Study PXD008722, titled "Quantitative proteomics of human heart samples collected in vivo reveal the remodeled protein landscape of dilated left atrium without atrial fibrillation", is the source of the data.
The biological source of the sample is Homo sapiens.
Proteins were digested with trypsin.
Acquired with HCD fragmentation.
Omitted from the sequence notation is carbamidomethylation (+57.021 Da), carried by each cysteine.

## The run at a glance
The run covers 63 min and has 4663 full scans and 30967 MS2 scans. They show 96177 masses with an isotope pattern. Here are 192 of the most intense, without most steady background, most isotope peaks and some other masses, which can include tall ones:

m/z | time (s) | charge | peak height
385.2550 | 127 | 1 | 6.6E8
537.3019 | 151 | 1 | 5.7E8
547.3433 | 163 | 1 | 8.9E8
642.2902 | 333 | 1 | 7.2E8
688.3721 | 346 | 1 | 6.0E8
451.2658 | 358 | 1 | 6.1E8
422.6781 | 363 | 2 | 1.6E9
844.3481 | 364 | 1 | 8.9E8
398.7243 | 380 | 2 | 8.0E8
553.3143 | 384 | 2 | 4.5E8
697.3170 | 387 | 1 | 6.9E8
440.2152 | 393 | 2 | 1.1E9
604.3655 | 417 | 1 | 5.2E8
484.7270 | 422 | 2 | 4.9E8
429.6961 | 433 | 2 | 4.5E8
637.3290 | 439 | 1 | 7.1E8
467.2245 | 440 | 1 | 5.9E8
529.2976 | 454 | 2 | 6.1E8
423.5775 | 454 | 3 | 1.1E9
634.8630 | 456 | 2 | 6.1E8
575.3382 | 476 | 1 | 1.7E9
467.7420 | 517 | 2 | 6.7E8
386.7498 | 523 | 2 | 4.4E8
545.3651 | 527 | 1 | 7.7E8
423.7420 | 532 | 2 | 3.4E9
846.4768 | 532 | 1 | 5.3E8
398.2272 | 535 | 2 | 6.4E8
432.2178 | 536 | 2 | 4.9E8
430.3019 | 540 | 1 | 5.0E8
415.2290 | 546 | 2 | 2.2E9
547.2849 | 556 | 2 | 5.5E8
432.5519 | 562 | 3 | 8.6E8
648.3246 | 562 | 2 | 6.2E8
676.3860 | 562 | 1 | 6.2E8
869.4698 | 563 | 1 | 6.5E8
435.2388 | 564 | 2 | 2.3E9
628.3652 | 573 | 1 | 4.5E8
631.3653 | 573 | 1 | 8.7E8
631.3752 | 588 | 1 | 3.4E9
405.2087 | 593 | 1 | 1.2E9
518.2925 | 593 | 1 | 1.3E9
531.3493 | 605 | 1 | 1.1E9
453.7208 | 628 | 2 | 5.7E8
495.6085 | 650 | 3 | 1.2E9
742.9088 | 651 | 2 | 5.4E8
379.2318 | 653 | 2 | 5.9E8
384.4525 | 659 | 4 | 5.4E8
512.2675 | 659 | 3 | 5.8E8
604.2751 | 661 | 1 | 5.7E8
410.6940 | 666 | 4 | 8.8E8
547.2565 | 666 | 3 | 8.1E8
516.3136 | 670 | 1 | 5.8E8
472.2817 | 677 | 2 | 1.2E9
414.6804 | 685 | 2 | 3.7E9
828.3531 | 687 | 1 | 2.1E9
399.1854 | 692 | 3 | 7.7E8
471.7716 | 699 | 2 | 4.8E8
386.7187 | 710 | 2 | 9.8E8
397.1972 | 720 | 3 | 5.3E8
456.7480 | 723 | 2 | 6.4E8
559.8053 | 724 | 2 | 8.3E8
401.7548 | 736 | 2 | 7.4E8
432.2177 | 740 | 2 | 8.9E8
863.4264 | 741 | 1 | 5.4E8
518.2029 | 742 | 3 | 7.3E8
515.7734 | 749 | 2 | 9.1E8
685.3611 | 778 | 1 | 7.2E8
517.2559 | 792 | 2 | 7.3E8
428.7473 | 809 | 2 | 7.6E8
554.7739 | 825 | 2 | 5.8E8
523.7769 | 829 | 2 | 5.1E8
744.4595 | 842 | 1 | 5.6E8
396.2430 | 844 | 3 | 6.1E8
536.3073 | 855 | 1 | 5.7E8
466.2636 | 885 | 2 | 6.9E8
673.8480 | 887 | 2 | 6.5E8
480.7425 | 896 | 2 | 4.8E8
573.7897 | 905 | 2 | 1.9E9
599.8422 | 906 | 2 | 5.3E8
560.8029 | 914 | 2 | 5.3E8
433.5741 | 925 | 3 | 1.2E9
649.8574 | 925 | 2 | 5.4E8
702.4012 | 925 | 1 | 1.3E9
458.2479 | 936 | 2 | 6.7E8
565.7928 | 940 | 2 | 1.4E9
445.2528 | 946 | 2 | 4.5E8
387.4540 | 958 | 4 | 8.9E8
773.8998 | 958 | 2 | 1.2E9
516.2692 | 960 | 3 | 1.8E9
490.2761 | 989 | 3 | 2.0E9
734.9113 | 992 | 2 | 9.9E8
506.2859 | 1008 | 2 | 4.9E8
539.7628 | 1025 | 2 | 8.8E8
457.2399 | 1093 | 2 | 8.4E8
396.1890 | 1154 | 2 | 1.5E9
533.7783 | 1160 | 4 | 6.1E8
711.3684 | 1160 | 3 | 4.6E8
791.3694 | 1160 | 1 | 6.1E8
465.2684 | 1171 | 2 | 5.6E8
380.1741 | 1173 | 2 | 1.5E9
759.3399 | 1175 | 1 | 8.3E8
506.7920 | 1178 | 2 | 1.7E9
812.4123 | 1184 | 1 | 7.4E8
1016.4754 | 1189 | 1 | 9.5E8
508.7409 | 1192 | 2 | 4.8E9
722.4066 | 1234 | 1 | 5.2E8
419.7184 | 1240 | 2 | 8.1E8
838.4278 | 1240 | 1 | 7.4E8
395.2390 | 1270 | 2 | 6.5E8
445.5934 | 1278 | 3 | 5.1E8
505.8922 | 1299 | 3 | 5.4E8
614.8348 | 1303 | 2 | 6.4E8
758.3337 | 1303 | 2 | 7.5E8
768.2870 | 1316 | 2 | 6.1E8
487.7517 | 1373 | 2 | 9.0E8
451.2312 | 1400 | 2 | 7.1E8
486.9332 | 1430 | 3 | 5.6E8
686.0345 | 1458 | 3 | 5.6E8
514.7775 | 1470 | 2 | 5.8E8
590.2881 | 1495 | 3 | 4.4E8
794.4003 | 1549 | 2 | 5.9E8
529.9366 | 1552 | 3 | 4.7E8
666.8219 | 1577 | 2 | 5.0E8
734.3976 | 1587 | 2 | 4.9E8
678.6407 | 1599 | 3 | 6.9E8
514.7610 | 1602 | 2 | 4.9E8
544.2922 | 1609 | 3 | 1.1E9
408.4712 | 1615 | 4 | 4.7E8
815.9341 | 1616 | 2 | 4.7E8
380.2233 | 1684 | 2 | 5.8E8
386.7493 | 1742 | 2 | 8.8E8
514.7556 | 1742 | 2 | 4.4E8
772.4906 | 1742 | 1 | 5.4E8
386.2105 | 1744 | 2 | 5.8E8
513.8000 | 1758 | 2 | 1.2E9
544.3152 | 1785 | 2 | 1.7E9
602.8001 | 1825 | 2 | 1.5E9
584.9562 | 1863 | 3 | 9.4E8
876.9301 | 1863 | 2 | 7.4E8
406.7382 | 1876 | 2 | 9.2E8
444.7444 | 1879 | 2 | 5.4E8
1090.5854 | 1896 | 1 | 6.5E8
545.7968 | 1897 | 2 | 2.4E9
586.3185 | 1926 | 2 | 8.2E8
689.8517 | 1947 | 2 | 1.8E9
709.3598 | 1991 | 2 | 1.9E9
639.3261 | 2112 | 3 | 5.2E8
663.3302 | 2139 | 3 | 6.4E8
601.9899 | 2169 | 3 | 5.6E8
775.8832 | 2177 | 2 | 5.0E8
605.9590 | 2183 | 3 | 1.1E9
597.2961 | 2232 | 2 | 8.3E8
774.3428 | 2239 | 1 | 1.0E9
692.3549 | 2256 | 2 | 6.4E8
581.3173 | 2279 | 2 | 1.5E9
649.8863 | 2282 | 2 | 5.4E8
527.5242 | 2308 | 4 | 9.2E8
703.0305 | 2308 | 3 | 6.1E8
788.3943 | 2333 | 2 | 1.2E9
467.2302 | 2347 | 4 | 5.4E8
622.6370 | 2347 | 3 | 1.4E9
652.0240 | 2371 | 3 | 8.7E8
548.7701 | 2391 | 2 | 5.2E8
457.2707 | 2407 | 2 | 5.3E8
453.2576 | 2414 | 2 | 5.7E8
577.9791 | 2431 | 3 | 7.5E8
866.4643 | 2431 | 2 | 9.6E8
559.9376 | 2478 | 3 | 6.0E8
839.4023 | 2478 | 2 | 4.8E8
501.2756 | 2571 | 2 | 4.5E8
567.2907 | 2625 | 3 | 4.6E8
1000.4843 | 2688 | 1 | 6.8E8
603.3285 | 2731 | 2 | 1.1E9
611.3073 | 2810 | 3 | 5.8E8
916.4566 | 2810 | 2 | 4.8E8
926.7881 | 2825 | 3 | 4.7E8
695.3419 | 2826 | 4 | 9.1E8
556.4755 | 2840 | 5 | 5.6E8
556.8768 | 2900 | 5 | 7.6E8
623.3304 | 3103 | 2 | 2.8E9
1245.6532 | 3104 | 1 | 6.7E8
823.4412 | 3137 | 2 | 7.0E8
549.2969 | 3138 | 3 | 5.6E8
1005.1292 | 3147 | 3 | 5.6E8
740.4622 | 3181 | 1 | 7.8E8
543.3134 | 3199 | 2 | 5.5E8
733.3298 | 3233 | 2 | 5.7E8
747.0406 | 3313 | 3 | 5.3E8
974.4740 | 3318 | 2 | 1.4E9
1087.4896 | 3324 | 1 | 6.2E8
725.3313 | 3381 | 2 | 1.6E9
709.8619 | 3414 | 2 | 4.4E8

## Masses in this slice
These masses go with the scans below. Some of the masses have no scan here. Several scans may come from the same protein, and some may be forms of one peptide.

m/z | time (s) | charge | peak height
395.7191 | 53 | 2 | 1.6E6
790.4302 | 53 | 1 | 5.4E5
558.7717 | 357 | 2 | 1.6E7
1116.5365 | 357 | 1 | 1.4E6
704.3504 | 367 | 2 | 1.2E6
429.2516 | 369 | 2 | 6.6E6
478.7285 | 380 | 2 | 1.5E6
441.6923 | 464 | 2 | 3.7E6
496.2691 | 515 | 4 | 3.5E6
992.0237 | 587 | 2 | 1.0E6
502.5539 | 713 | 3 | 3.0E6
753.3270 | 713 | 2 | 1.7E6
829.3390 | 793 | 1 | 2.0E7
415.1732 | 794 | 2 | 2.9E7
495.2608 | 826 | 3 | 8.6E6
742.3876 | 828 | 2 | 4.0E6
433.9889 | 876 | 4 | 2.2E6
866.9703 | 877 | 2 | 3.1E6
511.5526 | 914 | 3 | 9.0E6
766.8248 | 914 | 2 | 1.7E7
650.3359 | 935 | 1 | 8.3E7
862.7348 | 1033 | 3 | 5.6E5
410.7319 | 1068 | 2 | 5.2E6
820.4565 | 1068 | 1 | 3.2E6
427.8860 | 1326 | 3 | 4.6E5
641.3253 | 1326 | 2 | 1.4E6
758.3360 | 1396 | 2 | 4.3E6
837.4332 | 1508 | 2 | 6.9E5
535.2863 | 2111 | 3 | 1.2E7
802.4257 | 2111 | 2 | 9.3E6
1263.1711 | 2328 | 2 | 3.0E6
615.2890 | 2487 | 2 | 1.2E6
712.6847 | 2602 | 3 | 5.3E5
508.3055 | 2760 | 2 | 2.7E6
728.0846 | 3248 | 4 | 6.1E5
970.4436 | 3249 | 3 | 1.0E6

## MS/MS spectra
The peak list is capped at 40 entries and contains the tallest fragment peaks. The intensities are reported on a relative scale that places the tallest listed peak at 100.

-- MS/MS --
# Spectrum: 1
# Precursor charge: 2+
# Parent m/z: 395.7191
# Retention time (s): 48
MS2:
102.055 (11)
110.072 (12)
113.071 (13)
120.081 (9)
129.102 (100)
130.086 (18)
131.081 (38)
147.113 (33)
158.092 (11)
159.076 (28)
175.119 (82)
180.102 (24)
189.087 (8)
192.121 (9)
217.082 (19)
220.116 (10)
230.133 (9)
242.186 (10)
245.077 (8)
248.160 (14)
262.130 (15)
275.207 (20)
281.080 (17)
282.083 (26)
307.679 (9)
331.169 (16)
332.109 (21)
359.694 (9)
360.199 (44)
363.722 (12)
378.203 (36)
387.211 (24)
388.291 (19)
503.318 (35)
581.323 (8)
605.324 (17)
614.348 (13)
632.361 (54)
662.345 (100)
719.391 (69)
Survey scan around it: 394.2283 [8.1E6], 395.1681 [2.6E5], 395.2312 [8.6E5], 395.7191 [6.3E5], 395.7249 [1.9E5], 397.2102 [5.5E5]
Leading candidate: ASEDLKK [0.99]
Protein: Myoglobin (MB, P02144)
Ion assignments: 147.113 -> y1 | 275.207 -> y2 | 388.291 -> y3 | 503.318 -> y4 | 632.361 -> y5 | 719.391 -> y6 | 360.199 -> y6++ | 159.076 -> b2 | 129.102 -> y1-H2O | 130.086 -> y1-NH3 | 614.348 -> y5-H2O | 307.679 -> y5-H2O++ | 131.081 -> a2 | 332.109 -> int(SED) | 102.055 -> imm(E)

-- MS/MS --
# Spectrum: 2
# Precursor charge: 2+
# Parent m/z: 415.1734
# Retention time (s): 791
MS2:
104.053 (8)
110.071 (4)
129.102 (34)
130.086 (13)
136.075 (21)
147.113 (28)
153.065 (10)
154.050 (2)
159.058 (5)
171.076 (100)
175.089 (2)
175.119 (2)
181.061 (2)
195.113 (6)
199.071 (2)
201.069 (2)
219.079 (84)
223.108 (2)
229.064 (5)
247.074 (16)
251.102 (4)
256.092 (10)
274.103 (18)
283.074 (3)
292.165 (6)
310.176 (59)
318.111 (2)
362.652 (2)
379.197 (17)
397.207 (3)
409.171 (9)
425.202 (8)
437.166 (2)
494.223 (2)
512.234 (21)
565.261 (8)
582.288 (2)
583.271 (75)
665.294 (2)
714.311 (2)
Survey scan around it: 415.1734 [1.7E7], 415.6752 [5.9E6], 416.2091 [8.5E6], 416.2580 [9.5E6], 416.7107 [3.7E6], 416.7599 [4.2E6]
Leading candidate: DMASN(+0.98)YK [0.99]
Protein: Myoglobin (MB, P02144)
Ion assignments: 147.113 -> y1 | 310.176 -> y2 | 425.202 -> y3 | 512.234 -> y4 | 583.271 -> y5 | 714.311 -> y6 | 247.074 -> b2 | 318.111 -> b3 | 129.102 -> y1-H2O | 130.086 -> y1-NH3 | 292.165 -> y2-H2O | 494.223 -> y4-H2O | 565.261 -> y5-H2O | 229.064 -> b2-H2O | 219.079 -> a2 | 256.092 -> int(ASN(+0.98)-H2O) | 274.103 -> int(ASN(+0.98)) | 437.166 -> int(ASN(+0.98)Y) | 104.053 -> imm(M) | 136.075 -> imm(Y)

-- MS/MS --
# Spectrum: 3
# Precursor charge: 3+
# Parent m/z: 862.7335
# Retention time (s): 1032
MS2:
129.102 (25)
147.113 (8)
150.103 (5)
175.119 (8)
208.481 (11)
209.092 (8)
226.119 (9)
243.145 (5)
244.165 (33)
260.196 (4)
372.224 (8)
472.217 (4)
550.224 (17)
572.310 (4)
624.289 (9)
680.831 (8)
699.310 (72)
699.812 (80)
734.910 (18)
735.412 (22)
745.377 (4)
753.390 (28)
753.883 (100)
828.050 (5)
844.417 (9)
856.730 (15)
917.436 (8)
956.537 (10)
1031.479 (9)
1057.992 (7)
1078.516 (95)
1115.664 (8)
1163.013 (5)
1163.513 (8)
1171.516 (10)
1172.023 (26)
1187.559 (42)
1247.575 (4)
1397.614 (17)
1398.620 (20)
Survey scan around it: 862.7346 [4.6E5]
Leading candidate: NKNDSEKEQISSGHNMVEGEGAPK at M+1 [0.90]
Protein: F-box only protein 40 (FBXO40, Q9UH90)
Ion assignments: 147.113 -> y1 | 244.165 -> y2 | 372.224 -> y4 | 917.436 -> y9 | 1031.479 -> y10 | 1172.023 -> y22++ | 243.145 -> b2 | 472.217 -> b4 | 1171.516 -> b22++ | 129.102 -> y1-H2O | 1163.513 -> y22-NH3++ | 226.119 -> b2-NH3 | 1163.013 -> b22-NH3++ | 856.730 -> parent-NH3+++

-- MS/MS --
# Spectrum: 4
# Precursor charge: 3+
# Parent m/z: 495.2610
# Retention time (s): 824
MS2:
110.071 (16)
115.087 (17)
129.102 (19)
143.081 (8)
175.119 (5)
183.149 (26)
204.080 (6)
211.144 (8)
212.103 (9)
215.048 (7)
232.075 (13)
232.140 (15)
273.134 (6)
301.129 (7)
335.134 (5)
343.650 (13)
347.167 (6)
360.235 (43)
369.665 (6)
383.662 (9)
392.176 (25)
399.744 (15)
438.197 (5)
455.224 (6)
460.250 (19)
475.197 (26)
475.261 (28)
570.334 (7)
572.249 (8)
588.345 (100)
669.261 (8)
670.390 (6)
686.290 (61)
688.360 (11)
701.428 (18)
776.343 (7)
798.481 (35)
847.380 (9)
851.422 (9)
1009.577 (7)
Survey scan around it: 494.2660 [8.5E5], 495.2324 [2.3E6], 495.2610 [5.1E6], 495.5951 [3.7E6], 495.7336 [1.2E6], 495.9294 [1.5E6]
Leading candidate: ACKDPNPIIDGRK [0.99]
Protein: RNA-binding protein 24 (RBM24, Q9BX46) (or a close relative)
Ion assignments: 360.235 -> y3 | 475.261 -> y4 | 588.345 -> y5 | 701.428 -> y6 | 798.481 -> y7 | 399.744 -> y7++ | 1009.577 -> y9 | 232.075 -> b2 | 475.197 -> b4 | 572.249 -> b5 | 686.290 -> b6 | 343.650 -> b6++ | 392.176 -> b7++ | 129.102 -> y1-H2O | 570.334 -> y5-H2O | 669.261 -> b6-NH3 | 335.134 -> b6-NH3++ | 383.662 -> b7-NH3++ | 204.080 -> a2 | 183.149 -> int(PI-CO) | 211.144 -> int(PI) | 212.103 -> int(PN) | 455.224 -> int(KDPN)

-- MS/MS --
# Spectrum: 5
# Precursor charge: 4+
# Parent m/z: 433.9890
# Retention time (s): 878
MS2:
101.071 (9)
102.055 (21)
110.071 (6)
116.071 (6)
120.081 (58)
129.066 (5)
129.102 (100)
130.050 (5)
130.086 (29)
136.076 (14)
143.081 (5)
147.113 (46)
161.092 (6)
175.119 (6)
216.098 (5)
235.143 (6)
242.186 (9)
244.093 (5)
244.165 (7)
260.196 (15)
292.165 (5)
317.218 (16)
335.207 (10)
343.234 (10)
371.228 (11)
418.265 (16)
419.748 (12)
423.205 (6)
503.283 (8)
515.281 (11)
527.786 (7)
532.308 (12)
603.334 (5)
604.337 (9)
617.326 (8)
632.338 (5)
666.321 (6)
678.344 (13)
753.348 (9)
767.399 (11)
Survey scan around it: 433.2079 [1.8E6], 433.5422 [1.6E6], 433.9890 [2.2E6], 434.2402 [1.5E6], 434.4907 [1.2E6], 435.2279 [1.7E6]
Leading candidate: LKEANKQQNFNTGIK [0.99]
Protein: Spectrin alpha chain, non-erythrocytic 1 (SPTAN1, Q13813)
Ion assignments: 147.113 -> y1 | 260.196 -> y2 | 317.218 -> y3 | 418.265 -> y4 | 532.308 -> y5 | 242.186 -> b2 | 371.228 -> b3 | 527.786 -> b9++ | 129.102 -> y1-H2O | 130.086 -> y1-NH3 | 515.281 -> y5-NH3 | 343.234 -> a3 | 216.098 -> int(NT) | 101.071 -> imm(Q) | 102.055 -> imm(E) | 120.081 -> imm(F)

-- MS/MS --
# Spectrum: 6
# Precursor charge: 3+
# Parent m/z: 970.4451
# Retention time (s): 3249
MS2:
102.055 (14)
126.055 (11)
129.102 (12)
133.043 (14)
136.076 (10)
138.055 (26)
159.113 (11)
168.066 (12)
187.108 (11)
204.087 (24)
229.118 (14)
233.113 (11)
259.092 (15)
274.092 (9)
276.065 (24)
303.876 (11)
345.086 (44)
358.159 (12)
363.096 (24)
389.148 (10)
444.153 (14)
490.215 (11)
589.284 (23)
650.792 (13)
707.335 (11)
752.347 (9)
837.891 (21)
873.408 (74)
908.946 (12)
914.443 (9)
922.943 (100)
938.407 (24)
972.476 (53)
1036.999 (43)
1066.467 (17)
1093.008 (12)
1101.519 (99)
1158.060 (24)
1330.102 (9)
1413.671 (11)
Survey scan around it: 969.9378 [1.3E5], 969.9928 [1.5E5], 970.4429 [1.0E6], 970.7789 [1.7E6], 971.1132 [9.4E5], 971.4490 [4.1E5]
Leading candidate: GASHHVYADQPHIFNAVVEEICDSVD [0.99]
Protein: (Lyso)-N-acylphosphatidylethanolamine lipase (ABHD4, Q8TB40)
Ion assignments: 233.113 -> y2 | 490.215 -> b5 | 589.284 -> b6 | 752.347 -> b7 | 938.407 -> b9 | 1066.467 -> b10 | 650.792 -> b12++ | 1413.671 -> b13 | 707.335 -> b13++ | 837.891 -> b15++ | 873.408 -> b16++ | 922.943 -> b17++ | 972.476 -> b18++ | 1036.999 -> b19++ | 1101.519 -> b20++ | 1158.060 -> b21++ | 1093.008 -> b20-NH3++ | 1330.102 -> b24-H2O++ | 159.113 -> int(SV-CO) | 187.108 -> int(SV) | 229.118 -> int(VE) | 259.092 -> int(EE) | 276.065 -> int(CD) | 345.086 -> int(CDS-H2O) | 358.159 -> int(VEE) | 363.096 -> int(CDS) | 389.148 -> int(ICD) | 102.055 -> imm(E) | 133.043 -> imm(C(cam)) | 136.076 -> imm(Y)

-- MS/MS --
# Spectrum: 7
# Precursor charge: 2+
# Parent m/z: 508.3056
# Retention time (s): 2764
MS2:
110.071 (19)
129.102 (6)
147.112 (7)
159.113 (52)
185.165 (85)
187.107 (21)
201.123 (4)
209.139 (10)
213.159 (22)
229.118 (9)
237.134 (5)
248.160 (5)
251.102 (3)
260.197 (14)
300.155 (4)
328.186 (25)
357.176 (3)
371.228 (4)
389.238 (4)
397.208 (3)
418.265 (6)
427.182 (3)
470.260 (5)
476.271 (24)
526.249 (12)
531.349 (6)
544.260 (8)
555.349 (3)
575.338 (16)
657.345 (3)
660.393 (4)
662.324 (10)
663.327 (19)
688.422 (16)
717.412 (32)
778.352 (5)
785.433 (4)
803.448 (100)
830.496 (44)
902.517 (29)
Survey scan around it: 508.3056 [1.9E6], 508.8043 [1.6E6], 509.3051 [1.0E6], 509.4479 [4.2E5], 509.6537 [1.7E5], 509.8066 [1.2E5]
Leading candidate: IVDLVSELK [0.99]
Protein: Kallistatin (SERPINA4, P29622)
Ion assignments: 147.112 -> y1 | 260.197 -> y2 | 389.238 -> y3 | 476.271 -> y4 | 575.338 -> y5 | 688.422 -> y6 | 803.448 -> y7 | 902.517 -> y8 | 213.159 -> b2 | 328.186 -> b3 | 129.102 -> y1-H2O | 371.228 -> y3-H2O | 785.433 -> y7-H2O | 185.165 -> a2 | 159.113 -> int(VS-CO) | 187.107 -> int(VS) | 201.123 -> int(DL-CO) | 229.118 -> int(DL)

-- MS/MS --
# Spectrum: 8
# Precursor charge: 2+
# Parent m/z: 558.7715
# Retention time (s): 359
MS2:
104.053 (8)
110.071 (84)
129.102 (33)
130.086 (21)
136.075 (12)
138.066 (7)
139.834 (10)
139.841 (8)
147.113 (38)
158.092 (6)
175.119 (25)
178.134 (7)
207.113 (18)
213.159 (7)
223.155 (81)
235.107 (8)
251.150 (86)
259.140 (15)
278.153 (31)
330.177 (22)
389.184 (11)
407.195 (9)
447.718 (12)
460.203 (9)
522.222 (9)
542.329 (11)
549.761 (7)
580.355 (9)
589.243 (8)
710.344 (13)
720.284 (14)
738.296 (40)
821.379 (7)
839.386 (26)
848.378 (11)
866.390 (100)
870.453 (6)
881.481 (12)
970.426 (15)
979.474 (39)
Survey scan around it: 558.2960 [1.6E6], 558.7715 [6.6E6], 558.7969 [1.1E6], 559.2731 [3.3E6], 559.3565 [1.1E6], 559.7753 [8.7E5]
Leading candidate: HLKSEDEMK [0.99]
Protein: Myoglobin (MB, P02144)
Ion assignments: 147.113 -> y1 | 278.153 -> y2 | 407.195 -> y3 | 522.222 -> y4 | 738.296 -> y6 | 866.390 -> y7 | 979.474 -> y8 | 251.150 -> b2 | 710.344 -> b6 | 839.386 -> b7 | 970.426 -> b8 | 129.102 -> y1-H2O | 130.086 -> y1-NH3 | 389.184 -> y3-H2O | 720.284 -> y6-H2O | 848.378 -> y7-H2O | 821.379 -> b7-H2O | 223.155 -> a2 | 549.761 -> parent-H2O++ | 460.203 -> int(KSED) | 104.053 -> imm(M) | 110.071 -> imm(H)

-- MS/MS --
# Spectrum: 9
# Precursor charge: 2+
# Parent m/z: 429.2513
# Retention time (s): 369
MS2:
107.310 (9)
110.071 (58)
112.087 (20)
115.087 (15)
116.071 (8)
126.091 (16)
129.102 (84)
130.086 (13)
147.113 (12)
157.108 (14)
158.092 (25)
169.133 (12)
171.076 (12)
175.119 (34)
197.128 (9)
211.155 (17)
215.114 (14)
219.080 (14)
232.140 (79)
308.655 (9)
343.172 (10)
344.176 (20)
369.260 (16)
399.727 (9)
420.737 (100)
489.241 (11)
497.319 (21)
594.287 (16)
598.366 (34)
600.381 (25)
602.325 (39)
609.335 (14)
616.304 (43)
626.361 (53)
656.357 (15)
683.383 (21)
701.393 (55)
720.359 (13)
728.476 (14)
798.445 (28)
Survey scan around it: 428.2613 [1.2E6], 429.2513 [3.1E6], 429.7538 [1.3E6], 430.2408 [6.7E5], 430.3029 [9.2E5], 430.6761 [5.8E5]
Leading candidate: RVIQEGR [0.99]
Protein: AH receptor-interacting protein (AIP, O00170)
Ion assignments: 175.119 -> y1 | 232.140 -> y2 | 489.241 -> y4 | 602.325 -> y5 | 701.393 -> y6 | 369.260 -> b3 | 497.319 -> b4 | 626.361 -> b5 | 683.383 -> b6 | 157.108 -> y1-H2O | 158.092 -> y1-NH3 | 215.114 -> y2-NH3 | 343.172 -> y3-H2O | 609.335 -> b5-NH3 | 598.366 -> a5 | 420.737 -> parent-NH3++ | 112.087 -> imm(R-NH3)

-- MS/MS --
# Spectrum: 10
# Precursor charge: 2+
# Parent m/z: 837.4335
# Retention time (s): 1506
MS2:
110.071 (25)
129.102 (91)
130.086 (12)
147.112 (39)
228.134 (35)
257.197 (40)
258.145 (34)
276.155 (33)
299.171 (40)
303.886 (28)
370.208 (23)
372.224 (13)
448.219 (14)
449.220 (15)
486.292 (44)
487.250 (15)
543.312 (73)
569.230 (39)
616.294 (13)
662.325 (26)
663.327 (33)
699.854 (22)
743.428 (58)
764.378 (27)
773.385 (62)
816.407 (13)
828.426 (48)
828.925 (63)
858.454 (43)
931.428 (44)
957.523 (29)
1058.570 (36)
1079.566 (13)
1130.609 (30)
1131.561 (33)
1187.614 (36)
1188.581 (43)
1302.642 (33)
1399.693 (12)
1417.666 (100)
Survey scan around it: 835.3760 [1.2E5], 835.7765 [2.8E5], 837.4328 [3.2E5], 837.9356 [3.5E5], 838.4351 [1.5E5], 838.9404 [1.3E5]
Leading candidate: KKDDETVDSLGPLEK [0.99]
Protein: Cell division cycle protein 23 homolog (CDC23, Q9UJX2)
Ion assignments: 147.112 -> y1 | 276.155 -> y2 | 486.292 -> y4 | 543.312 -> y5 | 743.428 -> y7 | 858.454 -> y8 | 957.523 -> y9 | 1058.570 -> y10 | 1187.614 -> y11 | 1302.642 -> y12 | 1417.666 -> y13 | 773.385 -> y14++ | 257.197 -> b2 | 372.224 -> b3 | 487.250 -> b4 | 616.294 -> b5 | 816.407 -> b7 | 931.428 -> b8 | 1131.561 -> b10 | 1188.581 -> b11 | 699.854 -> b13++ | 764.378 -> b14++ | 129.102 -> y1-H2O | 130.086 -> y1-NH3 | 258.145 -> y2-H2O | 828.426 -> parent-H2O++ | 828.925 -> parent-NH3++

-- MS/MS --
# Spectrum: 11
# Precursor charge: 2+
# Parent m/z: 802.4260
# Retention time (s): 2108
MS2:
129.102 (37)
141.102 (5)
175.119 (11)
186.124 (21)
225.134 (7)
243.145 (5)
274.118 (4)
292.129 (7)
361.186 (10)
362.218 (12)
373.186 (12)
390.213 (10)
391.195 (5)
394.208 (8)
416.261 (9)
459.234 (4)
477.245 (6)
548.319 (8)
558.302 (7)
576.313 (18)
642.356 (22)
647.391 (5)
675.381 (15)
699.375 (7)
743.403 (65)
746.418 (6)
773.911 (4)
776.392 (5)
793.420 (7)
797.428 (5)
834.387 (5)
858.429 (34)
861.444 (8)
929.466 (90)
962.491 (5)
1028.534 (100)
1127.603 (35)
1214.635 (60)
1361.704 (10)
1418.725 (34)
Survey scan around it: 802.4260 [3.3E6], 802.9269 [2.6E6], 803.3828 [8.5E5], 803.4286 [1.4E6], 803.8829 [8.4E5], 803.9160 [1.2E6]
Leading candidate: GKGFSVVADTPELQR [0.99]
Protein: LIM and SH3 domain protein 1 (LASP1, Q14847)
Ion assignments: 175.119 -> y1 | 416.261 -> y3 | 642.356 -> y5 | 743.403 -> y6 | 858.429 -> y7 | 929.466 -> y8 | 1028.534 -> y9 | 1127.603 -> y10 | 1214.635 -> y11 | 1361.704 -> y12 | 1418.725 -> y13 | 773.911 -> y14++ | 186.124 -> b2 | 243.145 -> b3 | 390.213 -> b4 | 477.245 -> b5 | 576.313 -> b6 | 675.381 -> b7 | 746.418 -> b8 | 861.444 -> b9 | 962.491 -> b10 | 225.134 -> b3-H2O | 373.186 -> b4-NH3 | 459.234 -> b5-H2O | 558.302 -> b6-H2O | 362.218 -> a4 | 548.319 -> a6 | 793.420 -> parent-H2O++ | 274.118 -> int(GFS-H2O) | 292.129 -> int(GFS) | 391.195 -> int(GFSV)

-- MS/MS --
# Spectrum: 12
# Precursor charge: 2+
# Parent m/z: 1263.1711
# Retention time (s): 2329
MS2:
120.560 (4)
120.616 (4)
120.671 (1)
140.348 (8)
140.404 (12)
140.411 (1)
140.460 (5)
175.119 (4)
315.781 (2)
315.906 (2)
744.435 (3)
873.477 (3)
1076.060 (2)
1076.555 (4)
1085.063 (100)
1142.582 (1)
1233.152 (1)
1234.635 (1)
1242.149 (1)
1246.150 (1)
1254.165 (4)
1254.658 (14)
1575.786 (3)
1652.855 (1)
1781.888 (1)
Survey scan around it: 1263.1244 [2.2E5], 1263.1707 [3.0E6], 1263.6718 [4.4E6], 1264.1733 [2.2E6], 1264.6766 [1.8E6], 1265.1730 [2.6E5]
Leading candidate: KLDPAQSASRENLLEEQGSIALR [0.60]
Protein: Spectrin alpha chain, non-erythrocytic 1 (SPTAN1, Q13813), if the peptide is right
Ion assignments: 175.119 -> y1 | 744.435 -> y7 | 873.477 -> y8 | 1085.063 -> y20++ | 1142.582 -> y21++ | 1652.855 -> b15 | 1781.888 -> b16 | 1076.060 -> y20-H2O++ | 1076.555 -> y20-NH3++ | 1254.165 -> parent-H2O++ | 1254.658 -> parent-NH3++

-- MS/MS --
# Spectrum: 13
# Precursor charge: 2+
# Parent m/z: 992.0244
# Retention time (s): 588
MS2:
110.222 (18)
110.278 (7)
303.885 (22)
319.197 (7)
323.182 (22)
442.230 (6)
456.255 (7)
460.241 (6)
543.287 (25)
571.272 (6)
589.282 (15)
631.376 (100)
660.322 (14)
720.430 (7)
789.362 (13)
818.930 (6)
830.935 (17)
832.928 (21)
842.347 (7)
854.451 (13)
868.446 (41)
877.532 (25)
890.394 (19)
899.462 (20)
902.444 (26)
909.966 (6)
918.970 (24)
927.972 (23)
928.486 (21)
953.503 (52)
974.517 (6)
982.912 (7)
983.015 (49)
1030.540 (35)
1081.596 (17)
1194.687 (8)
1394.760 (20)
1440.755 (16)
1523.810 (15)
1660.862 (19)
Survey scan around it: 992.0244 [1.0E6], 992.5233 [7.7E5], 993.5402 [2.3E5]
Leading candidate: KGHHEAEIKPLAQ(+0.98)SHATK [0.55] / KGHHEAELKPLAQ(+0.98)SHATK [0.40]
Mass alone cannot separate the I and L versions.
Protein: Myoglobin (MB, P02144)
Ion assignments (best match): 319.197 -> y3 | 456.255 -> y4 | 543.287 -> y5 | 953.503 -> y9 | 1081.596 -> y10 | 1194.687 -> y11 | 1394.760 -> y13 | 1523.810 -> y14 | 1660.862 -> y15 | 830.935 -> y15++ | 899.462 -> y16++ | 927.972 -> y17++ | 323.182 -> b3 | 460.241 -> b4 | 589.282 -> b5 | 660.322 -> b6 | 789.362 -> b7 | 902.444 -> b8 | 1030.540 -> b9 | 1440.755 -> b13 | 832.928 -> b15++ | 868.446 -> b16++ | 918.970 -> b17++ | 442.230 -> b4-H2O | 571.272 -> b5-H2O | 909.966 -> b17-H2O++ | 983.015 -> parent-H2O++

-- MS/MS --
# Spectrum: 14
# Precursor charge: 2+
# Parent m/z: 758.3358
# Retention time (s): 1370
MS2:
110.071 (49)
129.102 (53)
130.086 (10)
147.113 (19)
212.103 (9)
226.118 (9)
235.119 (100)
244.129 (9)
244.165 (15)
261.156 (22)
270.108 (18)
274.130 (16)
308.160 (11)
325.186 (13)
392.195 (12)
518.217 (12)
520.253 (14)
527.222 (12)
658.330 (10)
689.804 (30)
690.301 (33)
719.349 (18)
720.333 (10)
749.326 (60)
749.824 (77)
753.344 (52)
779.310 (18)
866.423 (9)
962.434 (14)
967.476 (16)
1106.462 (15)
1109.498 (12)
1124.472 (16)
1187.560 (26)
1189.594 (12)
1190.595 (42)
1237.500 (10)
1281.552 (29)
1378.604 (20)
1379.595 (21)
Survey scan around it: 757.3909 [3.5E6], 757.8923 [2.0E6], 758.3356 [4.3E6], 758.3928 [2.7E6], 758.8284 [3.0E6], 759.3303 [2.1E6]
Leading candidate: HPGDFGADAQGAMNK [0.99]
Protein: Myoglobin (MB, P02144)
Ion assignments: 147.113 -> y1 | 261.156 -> y2 | 392.195 -> y3 | 520.253 -> y5 | 719.349 -> y7 | 962.434 -> y10 | 1109.498 -> y11 | 1281.552 -> y13 | 1378.604 -> y14 | 689.804 -> y14++ | 235.119 -> b2 | 527.222 -> b11++ | 1124.472 -> b12 | 129.102 -> y1-H2O | 130.086 -> y1-NH3 | 244.129 -> y2-NH3 | 274.130 -> b3-H2O | 779.310 -> b8-H2O | 518.217 -> b11-H2O++ | 1106.462 -> b12-H2O | 1237.500 -> b13-H2O | 749.326 -> parent-H2O++ | 749.824 -> parent-NH3++ | 270.108 -> int(PGD) | 110.071 -> imm(H) | 690.301 -> y14++ M+1

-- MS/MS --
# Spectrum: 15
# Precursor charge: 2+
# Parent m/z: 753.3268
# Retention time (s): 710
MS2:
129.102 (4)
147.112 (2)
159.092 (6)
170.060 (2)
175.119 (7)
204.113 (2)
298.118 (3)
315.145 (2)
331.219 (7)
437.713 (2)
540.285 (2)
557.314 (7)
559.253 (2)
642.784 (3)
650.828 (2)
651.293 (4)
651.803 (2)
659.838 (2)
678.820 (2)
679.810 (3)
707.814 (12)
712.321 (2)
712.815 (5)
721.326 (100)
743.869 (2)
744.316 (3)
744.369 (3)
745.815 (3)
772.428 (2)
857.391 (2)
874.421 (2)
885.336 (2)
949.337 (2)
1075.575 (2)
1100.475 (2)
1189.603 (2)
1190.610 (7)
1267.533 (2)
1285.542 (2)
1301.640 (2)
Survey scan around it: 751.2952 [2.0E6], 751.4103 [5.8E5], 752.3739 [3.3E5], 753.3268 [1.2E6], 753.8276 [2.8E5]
Leading candidate: M(+15.99)GPSGGEGMEPERR [0.99]
Protein: LIM and SH3 domain protein 1 (LASP1, Q14847)
Ion assignments: 175.119 -> y1 | 331.219 -> y2 | 557.314 -> y4 | 874.421 -> y7 | 437.713 -> y7++ | 559.253 -> y10++ | 651.293 -> y12++ | 679.810 -> y13++ | 949.337 -> b10 | 540.285 -> y4-NH3 | 857.391 -> y7-NH3 | 1100.475 -> y10-NH3 | 642.784 -> y12-NH3++ | 885.336 -> b10-CH4SO | 1267.533 -> b13-CH4SO | 721.326 -> parent-CH4SO++ | 744.316 -> parent-H2O++

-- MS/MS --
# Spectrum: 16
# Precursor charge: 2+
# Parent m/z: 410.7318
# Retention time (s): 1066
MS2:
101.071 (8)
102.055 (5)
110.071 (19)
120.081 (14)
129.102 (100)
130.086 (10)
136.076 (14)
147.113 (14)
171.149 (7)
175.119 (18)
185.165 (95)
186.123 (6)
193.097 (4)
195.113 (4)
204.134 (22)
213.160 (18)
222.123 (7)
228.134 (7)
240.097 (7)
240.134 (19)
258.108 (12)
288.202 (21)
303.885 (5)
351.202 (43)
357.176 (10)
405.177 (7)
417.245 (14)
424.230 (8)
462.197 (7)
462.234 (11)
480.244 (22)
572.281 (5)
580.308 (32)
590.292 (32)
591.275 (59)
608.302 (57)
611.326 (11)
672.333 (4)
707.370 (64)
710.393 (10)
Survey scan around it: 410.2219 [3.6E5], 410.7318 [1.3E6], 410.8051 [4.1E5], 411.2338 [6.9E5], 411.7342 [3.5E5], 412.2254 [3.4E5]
Leading candidate: IVQEFGK [0.99]
Protein: STAM-binding protein (STAMBP, O95630)
Ion assignments: 147.113 -> y1 | 204.134 -> y2 | 351.202 -> y3 | 480.244 -> y4 | 608.302 -> y5 | 707.370 -> y6 | 213.160 -> b2 | 129.102 -> y1-H2O | 130.086 -> y1-NH3 | 186.123 -> y2-H2O | 462.234 -> y4-H2O | 590.292 -> y5-H2O | 591.275 -> y5-NH3 | 185.165 -> a2 | 228.134 -> int(VQ) | 240.097 -> int(QE-H2O) | 258.108 -> int(QE) | 357.176 -> int(VQE) | 405.177 -> int(QEF) | 462.197 -> int(QEFG) | 101.071 -> imm(Q) | 102.055 -> imm(E) | 120.081 -> imm(F)

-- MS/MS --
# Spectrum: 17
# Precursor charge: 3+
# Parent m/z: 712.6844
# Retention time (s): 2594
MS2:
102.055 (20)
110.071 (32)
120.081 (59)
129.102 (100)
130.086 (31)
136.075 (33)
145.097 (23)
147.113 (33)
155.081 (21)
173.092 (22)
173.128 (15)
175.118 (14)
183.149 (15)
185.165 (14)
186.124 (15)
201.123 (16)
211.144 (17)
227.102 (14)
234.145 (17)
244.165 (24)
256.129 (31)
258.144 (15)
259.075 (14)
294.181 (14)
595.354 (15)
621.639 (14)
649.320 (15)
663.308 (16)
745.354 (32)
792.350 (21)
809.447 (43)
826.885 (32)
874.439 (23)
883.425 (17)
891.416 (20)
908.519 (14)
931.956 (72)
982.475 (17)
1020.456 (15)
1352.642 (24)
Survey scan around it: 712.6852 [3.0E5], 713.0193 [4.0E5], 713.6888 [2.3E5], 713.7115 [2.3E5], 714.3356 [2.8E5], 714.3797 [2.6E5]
Leading candidate: ATTPLYHGFKEVEENWSK [0.99]
Protein: E3 ubiquitin-protein ligase UBR4 (UBR4, Q5T4S7)
Ion assignments: 147.113 -> y1 | 234.145 -> y2 | 663.308 -> y5 | 792.350 -> y6 | 891.416 -> y7 | 1020.456 -> y8 | 1352.642 -> y11 | 745.354 -> y12++ | 826.885 -> y13++ | 883.425 -> y14++ | 931.956 -> y15++ | 621.639 -> y15+++ | 982.475 -> y16++ | 173.092 -> b2 | 129.102 -> y1-H2O | 130.086 -> y1-NH3 | 155.081 -> b2-H2O | 256.129 -> b3-H2O | 145.097 -> a2 | 183.149 -> int(PL-CO) | 211.144 -> int(PL) | 258.144 -> int(KE) | 102.055 -> imm(E) | 110.071 -> imm(H) | 120.081 -> imm(F) | 136.075 -> imm(Y)

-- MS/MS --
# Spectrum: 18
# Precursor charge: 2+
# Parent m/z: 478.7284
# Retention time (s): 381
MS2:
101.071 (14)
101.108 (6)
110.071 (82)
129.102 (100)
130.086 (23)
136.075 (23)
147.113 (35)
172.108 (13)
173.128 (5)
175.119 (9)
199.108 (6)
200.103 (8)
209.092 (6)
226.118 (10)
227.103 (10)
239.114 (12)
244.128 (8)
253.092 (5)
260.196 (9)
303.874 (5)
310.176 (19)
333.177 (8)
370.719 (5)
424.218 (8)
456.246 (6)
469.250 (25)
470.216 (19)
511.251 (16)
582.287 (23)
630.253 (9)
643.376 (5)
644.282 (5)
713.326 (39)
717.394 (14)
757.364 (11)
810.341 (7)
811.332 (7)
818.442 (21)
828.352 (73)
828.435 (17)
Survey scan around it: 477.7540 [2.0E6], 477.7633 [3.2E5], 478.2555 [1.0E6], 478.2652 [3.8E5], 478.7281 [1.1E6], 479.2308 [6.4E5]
Leading candidate: KDMASNYK [0.99]
Protein: Myoglobin (MB, P02144)
Ion assignments: 147.113 -> y1 | 310.176 -> y2 | 424.218 -> y3 | 511.251 -> y4 | 582.287 -> y5 | 713.326 -> y6 | 828.352 -> y7 | 244.128 -> b2 | 810.341 -> b7 | 129.102 -> y1-H2O | 130.086 -> y1-NH3 | 811.332 -> y7-NH3 | 226.118 -> b2-H2O | 227.103 -> b2-NH3 | 630.253 -> b6-NH3 | 101.108 -> a1 | 470.216 -> parent-NH3++ | 136.075 -> imm(Y)

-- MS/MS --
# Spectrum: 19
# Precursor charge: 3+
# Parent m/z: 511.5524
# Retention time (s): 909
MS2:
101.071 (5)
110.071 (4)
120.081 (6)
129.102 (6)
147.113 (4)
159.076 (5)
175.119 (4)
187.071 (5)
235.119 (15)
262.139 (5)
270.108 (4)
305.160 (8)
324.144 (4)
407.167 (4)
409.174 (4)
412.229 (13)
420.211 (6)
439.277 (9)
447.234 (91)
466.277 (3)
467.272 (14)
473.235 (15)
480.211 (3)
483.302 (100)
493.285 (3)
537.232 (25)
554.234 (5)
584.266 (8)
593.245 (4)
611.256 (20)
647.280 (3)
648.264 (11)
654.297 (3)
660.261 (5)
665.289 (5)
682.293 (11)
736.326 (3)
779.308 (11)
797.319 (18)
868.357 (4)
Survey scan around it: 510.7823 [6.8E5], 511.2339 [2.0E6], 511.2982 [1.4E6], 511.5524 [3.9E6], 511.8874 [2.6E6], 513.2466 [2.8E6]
Compared with scan 14, the neutral mass is about 16.98 Da heavier. The peaks in common include that scan's b2 and y1. Moved by the same mass: scan 14's y3 to 409.174, y5 to 537.232, y7 to 736.326.
Leading candidate: HPGDFGADAQGAM(+15.99)N(+0.98)K [0.99]
Protein: Myoglobin (MB, P02144)
Ion assignments: 147.113 -> y1 | 262.139 -> y2 | 409.174 -> y3 | 480.211 -> y4 | 537.232 -> y5 | 665.289 -> y6 | 736.326 -> y7 | 235.119 -> b2 | 407.167 -> b4 | 554.234 -> b5 | 611.256 -> b6 | 682.293 -> b7 | 797.319 -> b8 | 868.357 -> b9 | 129.102 -> y1-H2O | 473.235 -> y5-CH4SO | 648.264 -> y6-NH3 | 593.245 -> b6-H2O | 779.308 -> b8-H2O | 654.297 -> a7 | 270.108 -> int(PGD) | 101.071 -> imm(Q) | 110.071 -> imm(H) | 120.081 -> imm(F)

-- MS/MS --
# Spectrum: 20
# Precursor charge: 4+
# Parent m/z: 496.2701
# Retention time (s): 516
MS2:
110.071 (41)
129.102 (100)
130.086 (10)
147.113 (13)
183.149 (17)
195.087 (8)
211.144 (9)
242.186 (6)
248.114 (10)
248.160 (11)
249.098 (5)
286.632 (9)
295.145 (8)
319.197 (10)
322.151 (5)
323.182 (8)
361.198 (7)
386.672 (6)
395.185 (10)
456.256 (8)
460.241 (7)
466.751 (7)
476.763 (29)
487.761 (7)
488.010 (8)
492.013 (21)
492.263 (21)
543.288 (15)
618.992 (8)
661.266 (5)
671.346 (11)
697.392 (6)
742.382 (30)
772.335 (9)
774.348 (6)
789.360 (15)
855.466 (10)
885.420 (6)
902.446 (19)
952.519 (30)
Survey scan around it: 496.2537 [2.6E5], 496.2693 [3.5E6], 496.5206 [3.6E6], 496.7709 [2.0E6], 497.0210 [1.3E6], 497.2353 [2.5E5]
Leading candidate: KGHHEAEIKPLAQSHATK [0.60] / KGHHEAELKPLAQSHATK [0.35]
Mass alone cannot separate the I and L versions.
Protein: Myoglobin (MB, P02144)
Ion assignments (best match): 147.113 -> y1 | 248.160 -> y2 | 319.197 -> y3 | 456.256 -> y4 | 543.288 -> y5 | 671.346 -> y6 | 742.382 -> y7 | 855.466 -> y8 | 952.519 -> y9 | 476.763 -> y9++ | 697.392 -> y13++ | 323.182 -> b3 | 460.241 -> b4 | 295.145 -> b5++ | 789.360 -> b7 | 395.185 -> b7++ | 902.446 -> b8 | 129.102 -> y1-H2O | 130.086 -> y1-NH3 | 286.632 -> b5-NH3++ | 322.151 -> b6-NH3++ | 772.335 -> b7-NH3 | 386.672 -> b7-NH3++ | 885.420 -> b8-NH3 | 492.013 -> parent-NH3++++ | 183.149 -> int(PL-CO) | 195.087 -> int(GH) | 211.144 -> int(PL) | 242.186 -> int(IK) | 110.071 -> imm(H) | 492.263 -> parent-NH3++++ M+1

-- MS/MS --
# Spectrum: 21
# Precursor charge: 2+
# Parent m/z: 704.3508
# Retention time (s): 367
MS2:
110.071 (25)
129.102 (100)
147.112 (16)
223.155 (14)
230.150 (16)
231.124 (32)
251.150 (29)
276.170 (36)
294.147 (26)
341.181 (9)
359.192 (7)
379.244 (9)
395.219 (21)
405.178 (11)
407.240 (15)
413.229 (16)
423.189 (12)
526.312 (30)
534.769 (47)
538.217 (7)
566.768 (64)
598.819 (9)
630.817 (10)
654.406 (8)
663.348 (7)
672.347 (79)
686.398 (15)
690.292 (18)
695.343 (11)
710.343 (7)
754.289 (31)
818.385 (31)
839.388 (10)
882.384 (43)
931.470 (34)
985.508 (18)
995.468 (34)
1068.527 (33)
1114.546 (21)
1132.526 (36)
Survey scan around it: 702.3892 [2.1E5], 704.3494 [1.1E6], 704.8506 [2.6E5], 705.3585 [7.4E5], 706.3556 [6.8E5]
Leading candidate: FKHLKSEDEM(+15.99)K [0.99]
Protein: Myoglobin (MB, P02144)
Ion assignments: 147.112 -> y1 | 294.147 -> y2 | 423.189 -> y3 | 538.217 -> y4 | 754.289 -> y6 | 882.384 -> y7 | 995.468 -> y8 | 1132.526 -> y9 | 566.768 -> y9++ | 630.817 -> y10++ | 276.170 -> b2 | 413.229 -> b3 | 526.312 -> b4 | 654.406 -> b5 | 985.508 -> b8 | 1114.546 -> b9 | 129.102 -> y1-H2O | 230.150 -> y2-CH4SO | 359.192 -> y3-CH4SO | 405.178 -> y3-H2O | 690.292 -> y6-CH4SO | 818.385 -> y7-CH4SO | 931.470 -> y8-CH4SO | 1068.527 -> y9-CH4SO | 534.769 -> y9-CH4SO++ | 598.819 -> y10-CH4SO++ | 395.219 -> b3-H2O | 672.347 -> parent-CH4SO++ | 695.343 -> parent-H2O++ | 223.155 -> int(HL-CO) | 251.150 -> int(HL) | 379.244 -> int(KHL) | 110.071 -> imm(H)

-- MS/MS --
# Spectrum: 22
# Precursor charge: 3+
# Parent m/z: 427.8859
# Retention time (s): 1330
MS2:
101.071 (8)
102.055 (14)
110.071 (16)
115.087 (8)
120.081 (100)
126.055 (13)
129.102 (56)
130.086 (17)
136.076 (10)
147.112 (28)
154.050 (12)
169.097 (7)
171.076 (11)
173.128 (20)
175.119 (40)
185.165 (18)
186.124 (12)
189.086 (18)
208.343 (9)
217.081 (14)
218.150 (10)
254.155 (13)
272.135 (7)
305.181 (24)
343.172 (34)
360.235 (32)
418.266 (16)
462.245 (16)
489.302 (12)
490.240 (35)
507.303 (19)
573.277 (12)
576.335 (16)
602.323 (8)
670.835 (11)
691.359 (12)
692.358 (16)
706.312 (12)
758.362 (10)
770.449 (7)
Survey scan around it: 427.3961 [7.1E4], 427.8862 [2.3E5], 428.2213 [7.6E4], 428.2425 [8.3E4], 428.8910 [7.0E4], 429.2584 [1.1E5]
Leading candidate: RDAFTDSAISAK [0.99]
Protein: Ataxin-2 (ATXN2, Q99700)
Ion assignments: 147.112 -> y1 | 218.150 -> y2 | 305.181 -> y3 | 418.266 -> y4 | 489.302 -> y5 | 576.335 -> y6 | 691.359 -> y7 | 272.135 -> b2 | 343.172 -> b3 | 490.240 -> b4 | 706.312 -> b6 | 129.102 -> y1-H2O | 130.086 -> y1-NH3 | 573.277 -> b5-H2O | 462.245 -> a4 | 189.086 -> int(TD-CO) | 217.081 -> int(TD) | 120.081 -> imm(F)

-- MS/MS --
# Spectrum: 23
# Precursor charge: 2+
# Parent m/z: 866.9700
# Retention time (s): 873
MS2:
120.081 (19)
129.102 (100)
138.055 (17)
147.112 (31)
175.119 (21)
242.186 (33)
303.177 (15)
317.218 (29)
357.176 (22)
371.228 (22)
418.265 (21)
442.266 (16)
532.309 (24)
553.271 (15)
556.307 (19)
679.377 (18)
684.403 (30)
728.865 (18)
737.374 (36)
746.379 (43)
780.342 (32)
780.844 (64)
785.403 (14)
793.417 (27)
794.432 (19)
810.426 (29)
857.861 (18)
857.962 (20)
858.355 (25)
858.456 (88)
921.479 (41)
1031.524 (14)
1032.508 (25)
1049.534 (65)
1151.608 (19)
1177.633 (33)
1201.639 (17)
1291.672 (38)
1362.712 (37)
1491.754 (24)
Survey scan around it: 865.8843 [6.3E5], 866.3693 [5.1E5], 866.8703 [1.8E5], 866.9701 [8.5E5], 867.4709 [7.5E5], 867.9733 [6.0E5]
The same neutral mass as scan 5, at another charge and at about the same time. The peaks in common include that scan's b2, b3, y1, y3, y4 and y5.
Leading candidate: LKEANKQQNFNTGIK [0.99]
Protein: Spectrin alpha chain, non-erythrocytic 1 (SPTAN1, Q13813)
Ion assignments: 147.112 -> y1 | 317.218 -> y3 | 418.265 -> y4 | 532.309 -> y5 | 679.377 -> y6 | 793.417 -> y7 | 921.479 -> y8 | 1049.534 -> y9 | 1177.633 -> y10 | 1291.672 -> y11 | 1362.712 -> y12 | 1491.754 -> y13 | 746.379 -> y13++ | 810.426 -> y14++ | 242.186 -> b2 | 371.228 -> b3 | 442.266 -> b4 | 556.307 -> b5 | 684.403 -> b6 | 1201.639 -> b10 | 737.374 -> b13++ | 129.102 -> y1-H2O | 1031.524 -> y9-H2O | 1032.508 -> y9-NH3 | 728.865 -> b13-NH3++ | 785.403 -> b14-NH3++ | 857.962 -> parent-H2O++ | 858.456 -> parent-NH3++ | 120.081 -> imm(F)

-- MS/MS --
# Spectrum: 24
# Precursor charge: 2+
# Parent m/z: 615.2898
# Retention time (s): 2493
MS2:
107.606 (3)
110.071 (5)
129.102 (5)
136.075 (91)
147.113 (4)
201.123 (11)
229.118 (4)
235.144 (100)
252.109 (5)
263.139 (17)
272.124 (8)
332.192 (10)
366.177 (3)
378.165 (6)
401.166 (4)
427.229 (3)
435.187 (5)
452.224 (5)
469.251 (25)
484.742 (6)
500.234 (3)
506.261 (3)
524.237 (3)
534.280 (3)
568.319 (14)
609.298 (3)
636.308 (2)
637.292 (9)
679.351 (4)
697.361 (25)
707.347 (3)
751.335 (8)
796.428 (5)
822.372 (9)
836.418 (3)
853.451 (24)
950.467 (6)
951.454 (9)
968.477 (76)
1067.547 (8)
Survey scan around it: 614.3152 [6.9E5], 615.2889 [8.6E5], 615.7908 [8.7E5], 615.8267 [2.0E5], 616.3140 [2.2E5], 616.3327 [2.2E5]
Leading candidate: none found

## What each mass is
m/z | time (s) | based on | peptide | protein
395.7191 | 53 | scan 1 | ASEDLKK | MB
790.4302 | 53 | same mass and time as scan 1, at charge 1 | ASEDLKK | MB
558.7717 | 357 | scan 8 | HLKSEDEMK | MB
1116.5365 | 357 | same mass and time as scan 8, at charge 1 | HLKSEDEMK | MB
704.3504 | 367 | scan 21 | FKHLKSEDEM(+15.99)K | MB
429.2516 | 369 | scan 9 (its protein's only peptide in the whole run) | RVIQEGR | AIP (rests on one peptide)
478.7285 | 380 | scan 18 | KDMASNYK | MB
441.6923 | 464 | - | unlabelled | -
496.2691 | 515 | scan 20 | KGHHEAEIKPLAQSHATK (I or L uncertain) | MB
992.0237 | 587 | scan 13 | KGHHEAEIKPLAQ(+0.98)SHATK (I or L uncertain) | MB
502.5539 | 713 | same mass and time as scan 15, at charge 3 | M(+15.99)GPSGGEGMEPERR | LASP1
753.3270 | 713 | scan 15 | M(+15.99)GPSGGEGMEPERR | LASP1
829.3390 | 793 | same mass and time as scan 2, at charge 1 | DMASN(+0.98)YK | MB
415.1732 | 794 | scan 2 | DMASN(+0.98)YK | MB
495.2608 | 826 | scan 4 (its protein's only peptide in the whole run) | ACKDPNPIIDGRK | RBM24 (or a close relative) (rests on one peptide)
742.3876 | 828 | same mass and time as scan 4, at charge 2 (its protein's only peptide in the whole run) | ACKDPNPIIDGRK | RBM24 (or a close relative) (rests on one peptide)
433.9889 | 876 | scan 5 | LKEANKQQNFNTGIK | SPTAN1
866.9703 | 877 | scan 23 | LKEANKQQNFNTGIK | SPTAN1
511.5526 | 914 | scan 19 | HPGDFGADAQGAM(+15.99)N(+0.98)K | MB
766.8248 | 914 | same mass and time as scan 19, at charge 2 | HPGDFGADAQGAM(+15.99)N(+0.98)K | MB
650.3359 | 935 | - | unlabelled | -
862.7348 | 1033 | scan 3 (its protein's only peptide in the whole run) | NKNDSEKEQISSGHNMVEGEGAPK at M+1 | FBXO40 (rests on one peptide)
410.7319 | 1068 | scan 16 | IVQEFGK | STAMBP
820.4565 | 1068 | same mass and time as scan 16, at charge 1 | IVQEFGK | STAMBP
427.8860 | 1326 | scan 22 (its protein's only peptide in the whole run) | RDAFTDSAISAK | ATXN2 (rests on one peptide)
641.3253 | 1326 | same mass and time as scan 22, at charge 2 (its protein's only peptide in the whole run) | RDAFTDSAISAK | ATXN2 (rests on one peptide)
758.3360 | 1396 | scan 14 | HPGDFGADAQGAMNK | MB
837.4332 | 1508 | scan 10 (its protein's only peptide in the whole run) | KKDDETVDSLGPLEK | CDC23 (rests on one peptide)
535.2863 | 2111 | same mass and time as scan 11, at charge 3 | GKGFSVVADTPELQR | LASP1
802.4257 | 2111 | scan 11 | GKGFSVVADTPELQR | LASP1
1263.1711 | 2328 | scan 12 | KLDPAQSASRENLLEEQGSIALR (uncertain) | SPTAN1, if the peptide is right
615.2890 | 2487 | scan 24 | unlabelled | -
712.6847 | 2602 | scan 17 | ATTPLYHGFKEVEENWSK | UBR4
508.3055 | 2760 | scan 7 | IVDLVSELK | SERPINA4
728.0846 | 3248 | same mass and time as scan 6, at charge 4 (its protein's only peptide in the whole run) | GASHHVYADQPHIFNAVVEEICDSVD | ABHD4 (rests on one peptide)
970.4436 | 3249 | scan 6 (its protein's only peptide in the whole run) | GASHHVYADQPHIFNAVVEEICDSVD | ABHD4 (rests on one peptide)

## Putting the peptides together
- Scans 1, 2, 8, 13, 14, 18, 19, 20 and 21: 7 peptides of Myoglobin (MB, P02144). These scans cover residues 47-64, 80-97, 120-134 and 141-148 of its 154 residues.
- Scans 11 and 15: 2 peptides of LIM and SH3 domain protein 1 (LASP1, Q14847). These scans cover residues 95-109 and 131-144 of its 261 residues.